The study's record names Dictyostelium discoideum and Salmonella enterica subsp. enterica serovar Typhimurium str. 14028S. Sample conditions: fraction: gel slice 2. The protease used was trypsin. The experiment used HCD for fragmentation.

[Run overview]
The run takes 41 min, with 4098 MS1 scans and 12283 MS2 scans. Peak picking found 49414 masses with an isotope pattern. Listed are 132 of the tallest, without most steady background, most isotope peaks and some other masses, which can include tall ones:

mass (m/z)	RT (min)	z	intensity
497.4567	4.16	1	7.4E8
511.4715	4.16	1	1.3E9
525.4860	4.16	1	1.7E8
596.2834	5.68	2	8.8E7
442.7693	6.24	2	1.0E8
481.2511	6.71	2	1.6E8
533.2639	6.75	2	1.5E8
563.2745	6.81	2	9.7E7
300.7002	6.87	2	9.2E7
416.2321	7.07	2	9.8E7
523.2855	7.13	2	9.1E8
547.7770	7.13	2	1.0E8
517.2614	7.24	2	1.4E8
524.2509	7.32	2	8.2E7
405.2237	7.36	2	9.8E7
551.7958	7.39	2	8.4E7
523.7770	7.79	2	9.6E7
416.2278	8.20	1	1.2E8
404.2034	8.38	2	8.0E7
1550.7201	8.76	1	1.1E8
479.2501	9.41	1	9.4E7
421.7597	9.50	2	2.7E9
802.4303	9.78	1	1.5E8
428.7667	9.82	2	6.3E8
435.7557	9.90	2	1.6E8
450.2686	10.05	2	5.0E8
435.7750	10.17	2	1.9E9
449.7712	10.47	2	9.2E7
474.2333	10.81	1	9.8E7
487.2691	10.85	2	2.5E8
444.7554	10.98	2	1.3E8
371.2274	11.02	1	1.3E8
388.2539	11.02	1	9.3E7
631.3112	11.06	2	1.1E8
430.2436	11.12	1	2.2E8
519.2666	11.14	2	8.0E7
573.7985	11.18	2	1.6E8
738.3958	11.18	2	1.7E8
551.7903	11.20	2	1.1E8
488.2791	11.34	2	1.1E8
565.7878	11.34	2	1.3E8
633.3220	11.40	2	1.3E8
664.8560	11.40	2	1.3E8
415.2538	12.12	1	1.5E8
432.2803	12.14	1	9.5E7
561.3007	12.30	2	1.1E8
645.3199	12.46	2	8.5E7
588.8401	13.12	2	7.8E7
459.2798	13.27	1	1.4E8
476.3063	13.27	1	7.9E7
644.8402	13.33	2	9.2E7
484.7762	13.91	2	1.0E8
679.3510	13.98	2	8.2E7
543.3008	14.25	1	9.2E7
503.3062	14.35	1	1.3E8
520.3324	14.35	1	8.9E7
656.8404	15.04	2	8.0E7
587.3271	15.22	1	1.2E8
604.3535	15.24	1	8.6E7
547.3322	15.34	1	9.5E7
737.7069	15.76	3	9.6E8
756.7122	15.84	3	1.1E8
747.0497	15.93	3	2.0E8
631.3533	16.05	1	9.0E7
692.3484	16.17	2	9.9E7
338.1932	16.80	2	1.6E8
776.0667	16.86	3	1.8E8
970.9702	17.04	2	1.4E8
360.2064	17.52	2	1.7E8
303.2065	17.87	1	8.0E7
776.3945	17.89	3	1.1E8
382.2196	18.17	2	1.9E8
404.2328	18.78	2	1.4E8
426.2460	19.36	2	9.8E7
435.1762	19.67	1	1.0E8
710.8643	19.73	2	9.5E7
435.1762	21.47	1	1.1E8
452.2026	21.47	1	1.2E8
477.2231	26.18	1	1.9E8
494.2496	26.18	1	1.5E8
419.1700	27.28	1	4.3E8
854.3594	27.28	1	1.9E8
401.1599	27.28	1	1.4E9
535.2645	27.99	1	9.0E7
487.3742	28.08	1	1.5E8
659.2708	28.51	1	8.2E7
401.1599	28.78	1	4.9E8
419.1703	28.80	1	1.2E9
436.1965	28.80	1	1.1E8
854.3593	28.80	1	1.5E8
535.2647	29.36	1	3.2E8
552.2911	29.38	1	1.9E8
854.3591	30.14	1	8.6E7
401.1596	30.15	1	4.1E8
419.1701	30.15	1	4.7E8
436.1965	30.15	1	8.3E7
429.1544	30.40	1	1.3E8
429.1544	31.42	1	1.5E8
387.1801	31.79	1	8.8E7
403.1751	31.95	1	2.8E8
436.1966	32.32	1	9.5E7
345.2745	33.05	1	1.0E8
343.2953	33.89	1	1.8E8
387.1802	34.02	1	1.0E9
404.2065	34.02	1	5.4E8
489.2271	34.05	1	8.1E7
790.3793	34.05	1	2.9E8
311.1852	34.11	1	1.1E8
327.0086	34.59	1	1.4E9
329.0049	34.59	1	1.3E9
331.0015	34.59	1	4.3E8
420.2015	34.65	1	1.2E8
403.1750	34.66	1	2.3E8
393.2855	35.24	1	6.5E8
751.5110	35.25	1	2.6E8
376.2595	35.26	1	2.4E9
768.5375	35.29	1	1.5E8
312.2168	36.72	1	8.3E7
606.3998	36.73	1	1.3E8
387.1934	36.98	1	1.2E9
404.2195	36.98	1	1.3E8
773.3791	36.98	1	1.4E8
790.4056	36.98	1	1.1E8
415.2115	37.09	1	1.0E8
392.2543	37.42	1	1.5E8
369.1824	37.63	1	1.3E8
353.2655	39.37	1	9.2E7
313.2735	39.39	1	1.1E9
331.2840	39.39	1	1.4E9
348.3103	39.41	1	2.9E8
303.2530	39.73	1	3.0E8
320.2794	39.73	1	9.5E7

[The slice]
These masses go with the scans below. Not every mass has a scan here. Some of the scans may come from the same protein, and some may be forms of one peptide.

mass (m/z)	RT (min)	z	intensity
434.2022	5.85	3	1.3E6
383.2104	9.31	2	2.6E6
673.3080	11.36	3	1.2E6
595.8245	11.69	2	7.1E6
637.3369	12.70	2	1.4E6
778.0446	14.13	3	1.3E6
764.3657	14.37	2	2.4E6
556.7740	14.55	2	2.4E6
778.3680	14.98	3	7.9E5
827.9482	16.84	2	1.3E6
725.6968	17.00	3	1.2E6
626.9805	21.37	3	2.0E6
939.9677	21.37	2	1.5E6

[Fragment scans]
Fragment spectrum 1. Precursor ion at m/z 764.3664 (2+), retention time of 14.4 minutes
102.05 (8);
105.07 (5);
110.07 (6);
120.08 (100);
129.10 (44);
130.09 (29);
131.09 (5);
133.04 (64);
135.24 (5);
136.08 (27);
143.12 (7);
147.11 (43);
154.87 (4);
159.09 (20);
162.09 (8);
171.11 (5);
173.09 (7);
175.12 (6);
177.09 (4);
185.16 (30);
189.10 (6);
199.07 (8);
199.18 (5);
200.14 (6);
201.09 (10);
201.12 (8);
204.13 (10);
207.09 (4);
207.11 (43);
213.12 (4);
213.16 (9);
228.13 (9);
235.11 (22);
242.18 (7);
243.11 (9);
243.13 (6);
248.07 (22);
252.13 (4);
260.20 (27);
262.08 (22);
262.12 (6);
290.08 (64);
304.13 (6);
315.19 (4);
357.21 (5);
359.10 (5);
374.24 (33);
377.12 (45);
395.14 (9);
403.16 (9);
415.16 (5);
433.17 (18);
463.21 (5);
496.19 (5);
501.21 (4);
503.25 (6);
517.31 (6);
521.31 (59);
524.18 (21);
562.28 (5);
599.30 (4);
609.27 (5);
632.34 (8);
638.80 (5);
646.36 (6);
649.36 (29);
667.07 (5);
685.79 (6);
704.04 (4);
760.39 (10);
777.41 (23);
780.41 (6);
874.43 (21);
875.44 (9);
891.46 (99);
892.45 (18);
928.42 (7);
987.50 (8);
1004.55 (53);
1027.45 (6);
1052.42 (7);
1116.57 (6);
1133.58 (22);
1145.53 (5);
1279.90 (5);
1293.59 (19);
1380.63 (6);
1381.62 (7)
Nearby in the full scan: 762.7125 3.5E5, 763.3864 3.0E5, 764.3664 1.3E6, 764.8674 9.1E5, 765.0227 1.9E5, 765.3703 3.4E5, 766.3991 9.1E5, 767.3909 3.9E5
Identified fragments: Imm-E = 102.05, Imm-F = 120.08, y1-H2O = 129.10, y1-NH3 = 130.09, Imm-C(cam) = 133.04, y1 = 147.11, int. LN-CO = 200.14, a2 = 207.11, int. LN = 228.13, b2 = 235.11, y2-H2O = 242.18, int. NQ = 243.11, int. EL = 243.13, int. SC[+57.0215] = 248.07, y2 = 260.20, int. C[+57.0215]E-CO = 262.08, int. FN = 262.12, int. C[+57.0215]E = 290.08, y3-NH3 = 357.21, y3 = 374.24, b3-H2O = 377.12, b3 = 395.14, int. C[+57.0215]EL = 403.16, a4 = 496.19, y4 = 521.31, b4 = 524.18, y5-NH3 = 632.34, y10-NH3 2+ = 638.80, y5 = 649.36, y6-NH3 = 760.39, y6 = 777.41, y7-NH3 = 874.43, y7 = 891.46, y8 = 1004.55, y9-NH3 = 1116.57, y9 = 1133.58, b11 = 1381.62
What it could be:
* FSC[+57.0215]ELNQQFNLK | firm
Protein: NACHT domain-containing protein (DDB_G0293032, Q54CE3)

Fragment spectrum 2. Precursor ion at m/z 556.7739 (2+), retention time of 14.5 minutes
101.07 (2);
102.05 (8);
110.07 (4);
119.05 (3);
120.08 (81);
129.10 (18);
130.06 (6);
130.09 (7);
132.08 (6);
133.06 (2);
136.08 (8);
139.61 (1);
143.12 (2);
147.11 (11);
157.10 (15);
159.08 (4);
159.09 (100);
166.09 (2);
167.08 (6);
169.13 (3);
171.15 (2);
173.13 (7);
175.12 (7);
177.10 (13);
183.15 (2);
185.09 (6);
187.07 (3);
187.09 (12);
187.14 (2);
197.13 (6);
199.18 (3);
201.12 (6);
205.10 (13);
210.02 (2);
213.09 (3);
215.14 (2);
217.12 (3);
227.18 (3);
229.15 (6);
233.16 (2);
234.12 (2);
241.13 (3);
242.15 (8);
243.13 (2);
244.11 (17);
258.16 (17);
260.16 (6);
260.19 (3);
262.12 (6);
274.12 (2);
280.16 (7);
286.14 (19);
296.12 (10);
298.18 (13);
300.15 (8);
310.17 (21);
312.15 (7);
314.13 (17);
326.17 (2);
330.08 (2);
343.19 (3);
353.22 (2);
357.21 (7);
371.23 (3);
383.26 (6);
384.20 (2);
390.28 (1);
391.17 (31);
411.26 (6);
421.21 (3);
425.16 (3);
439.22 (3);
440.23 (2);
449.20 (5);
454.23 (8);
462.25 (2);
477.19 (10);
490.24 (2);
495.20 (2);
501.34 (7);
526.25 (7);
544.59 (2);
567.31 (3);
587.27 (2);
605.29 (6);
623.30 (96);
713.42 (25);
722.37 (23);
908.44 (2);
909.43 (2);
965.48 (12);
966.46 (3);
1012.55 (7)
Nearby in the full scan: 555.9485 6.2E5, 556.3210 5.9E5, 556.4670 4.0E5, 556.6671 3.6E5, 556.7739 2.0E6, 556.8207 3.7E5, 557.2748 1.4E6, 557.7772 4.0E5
Identified fragments: Imm-E = 102.05, Imm-F = 120.08, y1-H2O = 129.10, y1-NH3 = 130.09, Imm-Y = 136.08, y1 = 147.11, int. PS-CO = 157.10, Imm-W = 159.09, int. PS-H2O = 167.08, int. VP-CO = 169.13, a2 = 177.10, int. PS = 185.09, b2-H2O = 187.09, int. VP = 197.13, b2 = 205.10, int. GW = 244.11, int. PSE-H2O = 296.12, y2 = 310.17, y5 2+ = 312.15, int. PSE = 314.13, b3 = 391.17, y3-H2O = 421.21, y3 = 439.22, a4 = 462.25, int. PSEY = 477.19, b4 = 490.24, y4 = 526.25, y5-H2O = 605.29, y5 = 623.30, y6 = 722.37, y7 = 908.44, y8 = 965.48
What it could be:
* FGWVPSEYK | firm
Protein: NACHT domain-containing protein (DDB_G0293032, Q54CE3)

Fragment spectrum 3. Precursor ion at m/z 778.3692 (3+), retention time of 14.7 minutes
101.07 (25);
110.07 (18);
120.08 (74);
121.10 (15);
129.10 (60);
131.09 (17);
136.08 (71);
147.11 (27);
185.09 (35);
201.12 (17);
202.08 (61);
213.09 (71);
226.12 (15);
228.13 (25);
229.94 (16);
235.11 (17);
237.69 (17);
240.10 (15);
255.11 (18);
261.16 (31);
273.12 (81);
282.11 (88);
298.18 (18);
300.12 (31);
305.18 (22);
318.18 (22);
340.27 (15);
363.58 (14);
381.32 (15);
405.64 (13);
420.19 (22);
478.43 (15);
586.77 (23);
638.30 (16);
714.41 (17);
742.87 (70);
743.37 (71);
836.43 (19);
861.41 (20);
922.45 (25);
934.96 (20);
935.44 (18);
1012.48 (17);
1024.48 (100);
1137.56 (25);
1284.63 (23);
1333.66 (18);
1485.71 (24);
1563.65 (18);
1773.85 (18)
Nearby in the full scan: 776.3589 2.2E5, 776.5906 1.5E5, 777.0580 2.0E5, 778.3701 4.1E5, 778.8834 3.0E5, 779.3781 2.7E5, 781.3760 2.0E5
Identified fragments: Imm-Q = 101.07, Imm-H = 110.07, Imm-F = 120.08, y1-H2O = 129.10, y1 = 147.11, a2 = 185.09, b2 = 213.09, y2 = 261.16, b3-H2O = 282.11, int. PLS = 298.18, b3 = 300.12, y11 2+ = 638.30, y13 2+ = 743.37, y15 2+ = 836.43, y8 = 922.45, y17-H2O 2+ = 934.96, y17-NH3 2+ = 935.44, y13 = 1485.71
What it could be:
* DPSFQSSVPLSHQ[+0.9840]ASFQVENK | fair
Protein: NACHT domain-containing protein (DDB_G0293032, Q54CE3), if the peptide is right

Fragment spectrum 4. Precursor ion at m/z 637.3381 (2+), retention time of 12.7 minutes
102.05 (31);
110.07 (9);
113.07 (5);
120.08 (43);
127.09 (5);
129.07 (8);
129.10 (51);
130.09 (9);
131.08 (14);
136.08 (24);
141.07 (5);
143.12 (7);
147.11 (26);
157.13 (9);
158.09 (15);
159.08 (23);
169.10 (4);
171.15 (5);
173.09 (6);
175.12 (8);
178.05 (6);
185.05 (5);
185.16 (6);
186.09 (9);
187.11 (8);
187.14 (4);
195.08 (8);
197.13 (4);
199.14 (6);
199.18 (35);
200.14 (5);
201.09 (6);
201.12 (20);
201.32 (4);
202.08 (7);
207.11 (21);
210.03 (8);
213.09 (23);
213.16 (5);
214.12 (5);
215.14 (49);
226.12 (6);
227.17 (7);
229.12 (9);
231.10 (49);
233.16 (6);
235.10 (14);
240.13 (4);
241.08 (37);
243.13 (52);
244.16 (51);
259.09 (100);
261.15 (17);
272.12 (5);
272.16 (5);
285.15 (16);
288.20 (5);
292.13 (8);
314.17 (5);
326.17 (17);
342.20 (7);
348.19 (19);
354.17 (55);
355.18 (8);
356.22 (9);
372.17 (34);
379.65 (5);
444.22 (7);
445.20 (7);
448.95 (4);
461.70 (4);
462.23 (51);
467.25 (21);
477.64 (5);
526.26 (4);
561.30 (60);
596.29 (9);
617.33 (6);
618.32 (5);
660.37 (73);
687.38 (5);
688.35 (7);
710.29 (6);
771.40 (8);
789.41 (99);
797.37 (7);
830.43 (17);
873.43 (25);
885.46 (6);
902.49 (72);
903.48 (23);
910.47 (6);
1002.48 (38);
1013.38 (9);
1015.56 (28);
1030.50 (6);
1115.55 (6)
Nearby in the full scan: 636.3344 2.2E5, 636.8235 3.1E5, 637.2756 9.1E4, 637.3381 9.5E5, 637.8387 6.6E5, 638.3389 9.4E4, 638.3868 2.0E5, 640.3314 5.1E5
Identified fragments: a1 = 102.05, y1-H2O = 129.10, y1-NH3 = 130.09, y1 = 147.11, int. VV-CO = 171.15, int. VV = 199.14, int. LL-CO = 199.18, int. EV-CO = 201.12, int. NS = 202.08, int. VN = 214.12, int. EL-CO = 215.14, int. LL = 227.17, int. EV = 229.12, a2 = 231.10, b2-H2O = 241.08, int. EL = 243.13, b2 = 259.09, y2 = 261.15, int. LEV = 342.20, y3 = 348.19, b3-H2O = 354.17, int. ELL = 356.22, b3 = 372.17, y4-H2O = 444.22, y4-NH3 = 445.20, y4 = 462.23, b4-H2O = 467.25, y5 = 561.30, b5-H2O = 596.29, y6 = 660.37, y7-H2O = 771.40, y7 = 789.41, y8-NH3 = 885.46, y8 = 902.49, y9 = 1015.56
What it could be:
* EELLEVVNSNK | firm
Protein: NACHT domain-containing protein (DDB_G0293032, Q54CE3)

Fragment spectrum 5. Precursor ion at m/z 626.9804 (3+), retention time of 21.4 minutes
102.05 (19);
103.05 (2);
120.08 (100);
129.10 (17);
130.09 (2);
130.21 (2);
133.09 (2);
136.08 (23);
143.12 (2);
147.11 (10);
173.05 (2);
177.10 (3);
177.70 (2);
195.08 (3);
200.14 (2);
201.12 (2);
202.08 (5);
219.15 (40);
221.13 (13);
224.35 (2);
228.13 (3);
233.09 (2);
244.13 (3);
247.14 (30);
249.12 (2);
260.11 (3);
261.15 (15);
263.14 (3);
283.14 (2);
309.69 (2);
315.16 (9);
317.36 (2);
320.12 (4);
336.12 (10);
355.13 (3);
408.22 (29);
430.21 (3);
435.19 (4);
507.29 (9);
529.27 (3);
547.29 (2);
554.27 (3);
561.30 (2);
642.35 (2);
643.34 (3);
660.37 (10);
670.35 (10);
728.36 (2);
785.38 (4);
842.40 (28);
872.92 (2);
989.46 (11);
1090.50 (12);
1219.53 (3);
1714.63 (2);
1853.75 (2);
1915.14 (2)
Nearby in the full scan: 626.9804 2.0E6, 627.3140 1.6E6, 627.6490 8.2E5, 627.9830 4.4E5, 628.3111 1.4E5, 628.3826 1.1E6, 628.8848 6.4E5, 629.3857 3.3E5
Identified fragments: Imm-E = 102.05, Imm-F = 120.08, y1-H2O = 129.10, y1-NH3 = 130.09, Imm-Y = 136.08, y1 = 147.11, int. GD = 173.05, int. NL-CO = 200.14, int. SN = 202.08, a2 = 219.15, int. TF-CO = 221.13, int. NL = 228.13, y2-NH3 = 244.13, b2 = 247.14, int. TF = 249.12, y2 = 261.15, int. YV = 263.14, int. SNL = 315.16, int. FGD = 320.12, int. GDY = 336.12, y3 = 408.22, int. ETFG = 435.19, y4 = 507.29, b5-H2O = 529.27, b5 = 547.29, b6-H2O = 642.35, b6-NH3 = 643.34, b6 = 660.37, y5 = 670.35, y6 = 785.38, y7 = 842.40, y8 = 989.46, y9 = 1090.50
What it could be:
* VFVSNLETFGDYVFNK | firm
Protein: NACHT domain-containing protein (DDB_G0293032, Q54CE3)

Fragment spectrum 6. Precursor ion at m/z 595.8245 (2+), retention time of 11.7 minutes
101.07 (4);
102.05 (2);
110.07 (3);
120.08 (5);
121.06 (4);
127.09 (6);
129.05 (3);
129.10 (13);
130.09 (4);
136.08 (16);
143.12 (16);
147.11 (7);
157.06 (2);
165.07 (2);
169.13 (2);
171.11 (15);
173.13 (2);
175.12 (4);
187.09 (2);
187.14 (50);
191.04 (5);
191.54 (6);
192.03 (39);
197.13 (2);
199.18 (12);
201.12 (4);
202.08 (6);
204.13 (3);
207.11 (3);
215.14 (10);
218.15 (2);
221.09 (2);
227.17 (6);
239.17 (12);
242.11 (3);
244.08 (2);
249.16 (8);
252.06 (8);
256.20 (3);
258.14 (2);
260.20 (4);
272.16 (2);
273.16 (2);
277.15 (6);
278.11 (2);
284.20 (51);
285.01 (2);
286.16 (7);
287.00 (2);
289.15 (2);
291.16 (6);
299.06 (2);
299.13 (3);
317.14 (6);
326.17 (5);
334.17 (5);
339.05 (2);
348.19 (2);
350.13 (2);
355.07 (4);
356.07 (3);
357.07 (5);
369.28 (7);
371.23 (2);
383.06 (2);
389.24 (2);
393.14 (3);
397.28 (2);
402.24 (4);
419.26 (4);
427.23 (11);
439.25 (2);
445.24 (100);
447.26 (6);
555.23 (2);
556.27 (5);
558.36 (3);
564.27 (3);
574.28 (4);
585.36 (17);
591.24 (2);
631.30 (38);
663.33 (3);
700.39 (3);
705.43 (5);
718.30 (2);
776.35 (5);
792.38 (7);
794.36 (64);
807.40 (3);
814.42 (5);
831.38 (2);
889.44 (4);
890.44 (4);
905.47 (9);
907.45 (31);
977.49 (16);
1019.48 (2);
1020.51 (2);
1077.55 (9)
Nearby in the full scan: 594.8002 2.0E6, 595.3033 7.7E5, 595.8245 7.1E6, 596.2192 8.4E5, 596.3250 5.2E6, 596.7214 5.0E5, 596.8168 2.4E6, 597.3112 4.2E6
Identified fragments: Imm-E = 102.05, y1-H2O = 129.10, y1-NH3 = 130.09, Imm-Y = 136.08, a2 = 143.12, y1 = 147.11, b2 = 171.11, int. II-CO = 199.18, int. GSG = 202.08, y2 = 204.13, int. YG = 221.09, int. II = 227.17, int. PGS = 242.11, int. IY-CO = 249.16, a3 = 256.20, int. IY = 277.15, b3 = 284.20, y3 = 291.16, int. PGSG = 299.13, int. IYG = 334.17, y4 = 348.19, int. YGE = 350.13, a4 = 369.28, b4 = 397.28, y5-H2O = 427.23, y5 = 445.24, int. GIIY = 447.26, y6-H2O = 556.27, y6 = 574.28, y7 = 631.30, y8-H2O = 776.35, y8 = 794.36, y9-H2O = 889.44, y9-H2O isotope = 890.44, y9 = 907.45, y11 = 1077.55
What it could be:
* IGIIYGEPGSGK | firm
Protein: NACHT domain-containing protein (DDB_G0293032, Q54CE3)

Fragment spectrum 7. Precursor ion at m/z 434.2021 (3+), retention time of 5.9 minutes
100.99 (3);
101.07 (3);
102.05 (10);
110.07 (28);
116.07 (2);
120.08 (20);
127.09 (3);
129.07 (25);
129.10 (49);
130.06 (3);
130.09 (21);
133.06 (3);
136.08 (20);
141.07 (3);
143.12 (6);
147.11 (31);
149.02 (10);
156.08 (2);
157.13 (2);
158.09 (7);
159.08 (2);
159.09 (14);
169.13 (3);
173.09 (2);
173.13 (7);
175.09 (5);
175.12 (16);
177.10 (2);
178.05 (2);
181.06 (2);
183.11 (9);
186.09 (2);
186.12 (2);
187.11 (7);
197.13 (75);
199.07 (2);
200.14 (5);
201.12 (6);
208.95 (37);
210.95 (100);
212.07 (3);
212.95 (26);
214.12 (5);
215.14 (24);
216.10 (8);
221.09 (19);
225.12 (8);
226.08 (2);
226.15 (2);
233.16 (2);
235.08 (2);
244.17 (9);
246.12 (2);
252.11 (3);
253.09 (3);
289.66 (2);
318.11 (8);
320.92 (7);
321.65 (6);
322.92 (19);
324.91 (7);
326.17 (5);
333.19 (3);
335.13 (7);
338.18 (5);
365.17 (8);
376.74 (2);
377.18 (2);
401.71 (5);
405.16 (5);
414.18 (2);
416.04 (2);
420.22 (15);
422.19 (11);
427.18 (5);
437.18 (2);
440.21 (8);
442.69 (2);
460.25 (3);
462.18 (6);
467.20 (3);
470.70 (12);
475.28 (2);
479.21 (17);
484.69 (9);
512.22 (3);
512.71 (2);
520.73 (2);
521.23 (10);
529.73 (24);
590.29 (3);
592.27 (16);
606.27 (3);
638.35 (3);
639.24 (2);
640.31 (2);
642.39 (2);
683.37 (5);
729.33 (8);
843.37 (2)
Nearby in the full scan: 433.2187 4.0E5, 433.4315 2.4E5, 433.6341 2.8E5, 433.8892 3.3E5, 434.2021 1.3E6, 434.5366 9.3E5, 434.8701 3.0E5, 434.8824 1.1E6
Identified fragments: a1 = 102.05, Imm-H = 110.07, y1-H2O = 129.10, y1-NH3 = 130.09, y1 = 147.11, Imm-W = 159.09, a2 = 215.14, b2-H2O = 225.12, b3-H2O = 326.17, y2 = 333.19, y6 2+ = 365.17, y3 = 420.22, y7 2+ = 422.19, b4-H2O = 440.21, int. TNNH = 467.20, y8-NH3 2+ = 470.70, y8 2+ = 479.21, y9-H2O 2+ = 520.73, y9-NH3 2+ = 521.23, y9 2+ = 529.73, y5 = 592.27, y6 = 729.33, y7 = 843.37
What it could be:
* EITNNHGDSWK | firm
Protein: NACHT domain-containing protein (DDB_G0293032, Q54CE3)

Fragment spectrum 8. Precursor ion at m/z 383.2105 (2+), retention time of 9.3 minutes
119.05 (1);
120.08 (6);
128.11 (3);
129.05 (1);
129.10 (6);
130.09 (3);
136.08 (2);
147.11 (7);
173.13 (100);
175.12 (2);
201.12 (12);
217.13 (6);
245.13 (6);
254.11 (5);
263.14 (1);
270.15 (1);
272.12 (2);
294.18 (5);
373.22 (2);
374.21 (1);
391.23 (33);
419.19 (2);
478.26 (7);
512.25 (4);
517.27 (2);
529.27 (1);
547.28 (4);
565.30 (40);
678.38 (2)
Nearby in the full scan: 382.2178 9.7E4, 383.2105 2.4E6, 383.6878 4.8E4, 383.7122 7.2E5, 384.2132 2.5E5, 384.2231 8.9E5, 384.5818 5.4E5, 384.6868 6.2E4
Identified fragments: Imm-F = 120.08, y1-H2O = 129.10, y1-NH3 = 130.09, y1 = 147.11, a2 = 173.13, b2 = 201.12, int. PF-CO = 217.13, int. PF = 245.13, int. SSP-H2O = 254.11, b3-H2O = 270.15, int. SSP = 272.12, y2 = 294.18, y3-H2O = 373.22, prec-H2O 2+ = 374.21, y3 = 391.23, int. SSPF = 419.19, y4 = 478.26, y5-H2O = 547.28, y5 = 565.30, y6 = 678.38
What it could be:
* SLSSPFK | firm
Protein: NACHT domain-containing protein (DDB_G0293032, Q54CE3)

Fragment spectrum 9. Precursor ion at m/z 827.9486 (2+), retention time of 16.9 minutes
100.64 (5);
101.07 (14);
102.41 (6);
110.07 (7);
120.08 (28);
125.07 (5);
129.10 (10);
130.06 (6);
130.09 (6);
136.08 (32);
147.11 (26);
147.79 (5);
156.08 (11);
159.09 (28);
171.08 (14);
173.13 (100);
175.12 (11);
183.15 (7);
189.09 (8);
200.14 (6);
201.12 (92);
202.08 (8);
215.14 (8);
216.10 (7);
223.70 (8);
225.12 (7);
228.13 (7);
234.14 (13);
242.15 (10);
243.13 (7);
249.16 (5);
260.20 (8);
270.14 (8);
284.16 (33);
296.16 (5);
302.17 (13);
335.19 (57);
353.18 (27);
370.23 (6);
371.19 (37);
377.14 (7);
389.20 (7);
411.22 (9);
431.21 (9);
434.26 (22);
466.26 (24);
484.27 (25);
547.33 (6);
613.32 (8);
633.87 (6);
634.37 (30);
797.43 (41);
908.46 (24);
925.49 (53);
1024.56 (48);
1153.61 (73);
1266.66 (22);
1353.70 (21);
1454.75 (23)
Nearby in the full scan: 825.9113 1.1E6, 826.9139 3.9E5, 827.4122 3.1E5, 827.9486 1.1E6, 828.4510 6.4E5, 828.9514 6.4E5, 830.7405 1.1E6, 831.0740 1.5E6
Identified fragments: Imm-Q = 101.07, y1-H2O = 129.10, y1-NH3 = 130.09, Imm-Y = 136.08, y1 = 147.11, int. TS-H2O = 171.08, a2 = 173.13, int. TS = 189.09, int. VQ-CO = 200.14, b2 = 201.12, int. IT = 215.14, int. LE-H2O = 225.12, int. VQ = 228.13, y2 = 234.14, int. LE = 243.13, b3-H2O = 284.16, b3 = 302.17, y3 = 335.19, b4-H2O = 371.19, b4 = 389.20, int. TSLE = 431.21, y4 = 434.26, b5-H2O = 484.27, b6-H2O = 613.32, y6 = 634.37, y7 = 797.43, y8-NH3 = 908.46, y8 = 925.49, y9 = 1024.56, y10 = 1153.61, y11 = 1266.66, y12 = 1353.70, y13 = 1454.75
What it could be:
* SITSLEVQYSLVTSK | firm
Protein: NACHT domain-containing protein (DDB_G0293032, Q54CE3)

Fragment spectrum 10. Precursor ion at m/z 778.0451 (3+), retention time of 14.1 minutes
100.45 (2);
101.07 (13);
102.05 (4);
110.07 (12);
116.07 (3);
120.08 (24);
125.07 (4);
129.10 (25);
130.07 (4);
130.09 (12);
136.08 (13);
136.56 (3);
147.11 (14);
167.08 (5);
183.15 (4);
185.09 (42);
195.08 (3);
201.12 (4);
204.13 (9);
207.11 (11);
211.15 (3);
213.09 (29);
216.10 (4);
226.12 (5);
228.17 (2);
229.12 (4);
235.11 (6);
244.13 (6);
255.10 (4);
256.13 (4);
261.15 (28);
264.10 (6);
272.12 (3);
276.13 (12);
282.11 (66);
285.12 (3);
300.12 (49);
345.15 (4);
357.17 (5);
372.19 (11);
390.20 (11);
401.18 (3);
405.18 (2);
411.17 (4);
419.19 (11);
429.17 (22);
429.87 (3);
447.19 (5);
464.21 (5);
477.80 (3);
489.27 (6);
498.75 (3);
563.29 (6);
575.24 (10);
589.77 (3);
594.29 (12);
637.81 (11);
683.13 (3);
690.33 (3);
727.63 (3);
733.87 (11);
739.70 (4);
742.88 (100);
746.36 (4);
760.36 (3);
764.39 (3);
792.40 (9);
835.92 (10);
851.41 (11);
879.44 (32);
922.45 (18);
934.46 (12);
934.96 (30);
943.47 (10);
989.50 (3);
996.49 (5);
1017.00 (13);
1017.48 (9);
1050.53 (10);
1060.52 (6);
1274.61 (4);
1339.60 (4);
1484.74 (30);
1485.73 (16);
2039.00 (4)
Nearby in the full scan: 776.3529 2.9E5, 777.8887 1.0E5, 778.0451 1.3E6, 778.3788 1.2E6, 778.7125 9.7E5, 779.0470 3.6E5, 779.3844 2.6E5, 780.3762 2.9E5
Identified fragments: Imm-Q = 101.07, Imm-E = 102.05, Imm-H = 110.07, Imm-F = 120.08, y1-H2O = 129.10, y1-NH3 = 130.09, y1 = 147.11, a2 = 185.09, b2-H2O = 195.08, int. LS = 201.12, int. SF-CO = 207.11, b2 = 213.09, int. QS = 216.10, int. VE = 229.12, int. SF = 235.11, y2-NH3 = 244.13, y2 = 261.15, a3 = 272.12, int. FQ = 276.13, b3-H2O = 282.11, b3 = 300.12, int. QVE = 357.17, y3-H2O = 372.19, y3 = 390.20, a4 = 419.19, b4-H2O = 429.17, b4 = 447.19, y4 = 489.27, int. PLSHQ = 563.29, b5 = 575.24, y10 2+ = 594.29, y11 2+ = 637.81, y13-H2O 2+ = 733.87, y20 3+ = 739.70, y13 2+ = 742.88, y6 = 764.39, y14 2+ = 792.40, y15 2+ = 835.92, y7 = 851.41, y16 2+ = 879.44, y8 = 922.45, y17-H2O 2+ = 934.46, y17-NH3 2+ = 934.96, y17 2+ = 943.47, y18 2+ = 1017.00, y9 = 1050.53, y19 2+ = 1060.52, y11 = 1274.61, y13 = 1484.74
What it could be:
* DPSFQSSVPLSHQASFQVENK | firm
Protein: NACHT domain-containing protein (DDB_G0293032, Q54CE3)

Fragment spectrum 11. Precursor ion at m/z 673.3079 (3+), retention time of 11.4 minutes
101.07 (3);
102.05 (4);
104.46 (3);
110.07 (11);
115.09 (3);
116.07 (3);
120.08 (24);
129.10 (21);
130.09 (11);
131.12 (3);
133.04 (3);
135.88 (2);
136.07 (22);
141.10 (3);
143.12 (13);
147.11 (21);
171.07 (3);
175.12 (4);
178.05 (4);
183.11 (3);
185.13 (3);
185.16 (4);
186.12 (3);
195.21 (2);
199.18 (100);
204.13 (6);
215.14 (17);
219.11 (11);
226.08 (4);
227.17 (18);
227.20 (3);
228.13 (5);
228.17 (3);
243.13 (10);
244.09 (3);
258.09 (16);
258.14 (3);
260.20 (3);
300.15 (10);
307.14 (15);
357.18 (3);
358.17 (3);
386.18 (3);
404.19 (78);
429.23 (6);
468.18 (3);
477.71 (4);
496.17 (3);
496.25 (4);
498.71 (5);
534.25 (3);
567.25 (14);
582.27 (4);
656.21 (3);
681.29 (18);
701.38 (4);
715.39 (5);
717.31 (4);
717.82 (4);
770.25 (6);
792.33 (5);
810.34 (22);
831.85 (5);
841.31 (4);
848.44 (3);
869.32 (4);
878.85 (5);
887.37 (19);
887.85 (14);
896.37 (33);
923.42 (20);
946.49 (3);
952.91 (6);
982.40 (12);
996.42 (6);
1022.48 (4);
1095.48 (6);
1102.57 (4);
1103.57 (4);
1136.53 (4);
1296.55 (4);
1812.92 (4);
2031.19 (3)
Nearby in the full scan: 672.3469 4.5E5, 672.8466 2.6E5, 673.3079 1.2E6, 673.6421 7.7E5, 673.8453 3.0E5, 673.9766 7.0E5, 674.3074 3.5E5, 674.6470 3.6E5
Identified fragments: Imm-E = 102.05, Imm-H = 110.07, y1-H2O = 129.10, y1-NH3 = 130.09, Imm-C(cam) = 133.04, Imm-Y = 136.07, y1 = 147.11, a2 = 199.18, int. IE-CO = 215.14, int. EN-H2O = 226.08, b2 = 227.17, int. IE = 243.13, int. EN = 244.09, int. PC[+57.0215] = 258.09, y2 = 307.14, int. IEN = 357.18, y3-H2O = 386.18, y3 = 404.19, int. ENDH = 496.17, b8 2+ = 498.71, y4 = 567.25, y5 = 681.29, y11 2+ = 717.31, b12-NH3 2+ = 717.82, y6-H2O = 792.33, y6 = 810.34, y13 2+ = 831.85, y14-H2O 2+ = 887.37, y14-NH3 2+ = 887.85, y14 2+ = 896.37, y7 = 923.42, y15 2+ = 952.91, b8 = 996.42, y8 = 1022.48, b9 = 1095.48, y9 = 1136.53, y10 = 1296.55
What it could be:
* LIENDHC[+57.0215]NVLENYPC[+57.0215]K | firm
Protein: NACHT domain-containing protein (DDB_G0293032, Q54CE3)

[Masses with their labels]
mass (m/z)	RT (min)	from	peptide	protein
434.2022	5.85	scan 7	EITNNHGDSWK	NACHT domain-containing protein (Q54CE3)
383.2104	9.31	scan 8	SLSSPFK	NACHT domain-containing protein (Q54CE3)
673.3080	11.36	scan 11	LIENDHC[+57.0215]NVLENYPC[+57.0215]K	NACHT domain-containing protein (Q54CE3)
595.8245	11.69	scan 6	IGIIYGEPGSGK	NACHT domain-containing protein (Q54CE3)
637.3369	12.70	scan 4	EELLEVVNSNK	NACHT domain-containing protein (Q54CE3)
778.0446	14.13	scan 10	DPSFQSSVPLSHQASFQVENK	NACHT domain-containing protein (Q54CE3)
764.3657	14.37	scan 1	FSC[+57.0215]ELNQQFNLK	NACHT domain-containing protein (Q54CE3)
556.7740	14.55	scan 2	FGWVPSEYK	NACHT domain-containing protein (Q54CE3)
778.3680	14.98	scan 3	DPSFQSSVPLSHQ[+0.9840]ASFQVENK (uncertain)	NACHT domain-containing protein (Q54CE3), if the peptide is right
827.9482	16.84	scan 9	SITSLEVQYSLVTSK	NACHT domain-containing protein (Q54CE3)
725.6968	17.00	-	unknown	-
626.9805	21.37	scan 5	VFVSNLETFGDYVFNK	NACHT domain-containing protein (Q54CE3)
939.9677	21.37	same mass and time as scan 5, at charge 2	VFVSNLETFGDYVFNK	NACHT domain-containing protein (Q54CE3)

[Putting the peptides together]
- Scans 1, 2, 4, 5, 6, 7, 8, 9, 10 and 11: 10 peptides of NACHT domain-containing protein (DDB_G0293032, Q54CE3). These scans cover residues 34-44, 93-99, 236-244, 264-278, 286-306, 319-334, 344-359, 419-430, 440-450 and 472-483 of its 1565 residues. Scan 3 may belong here too.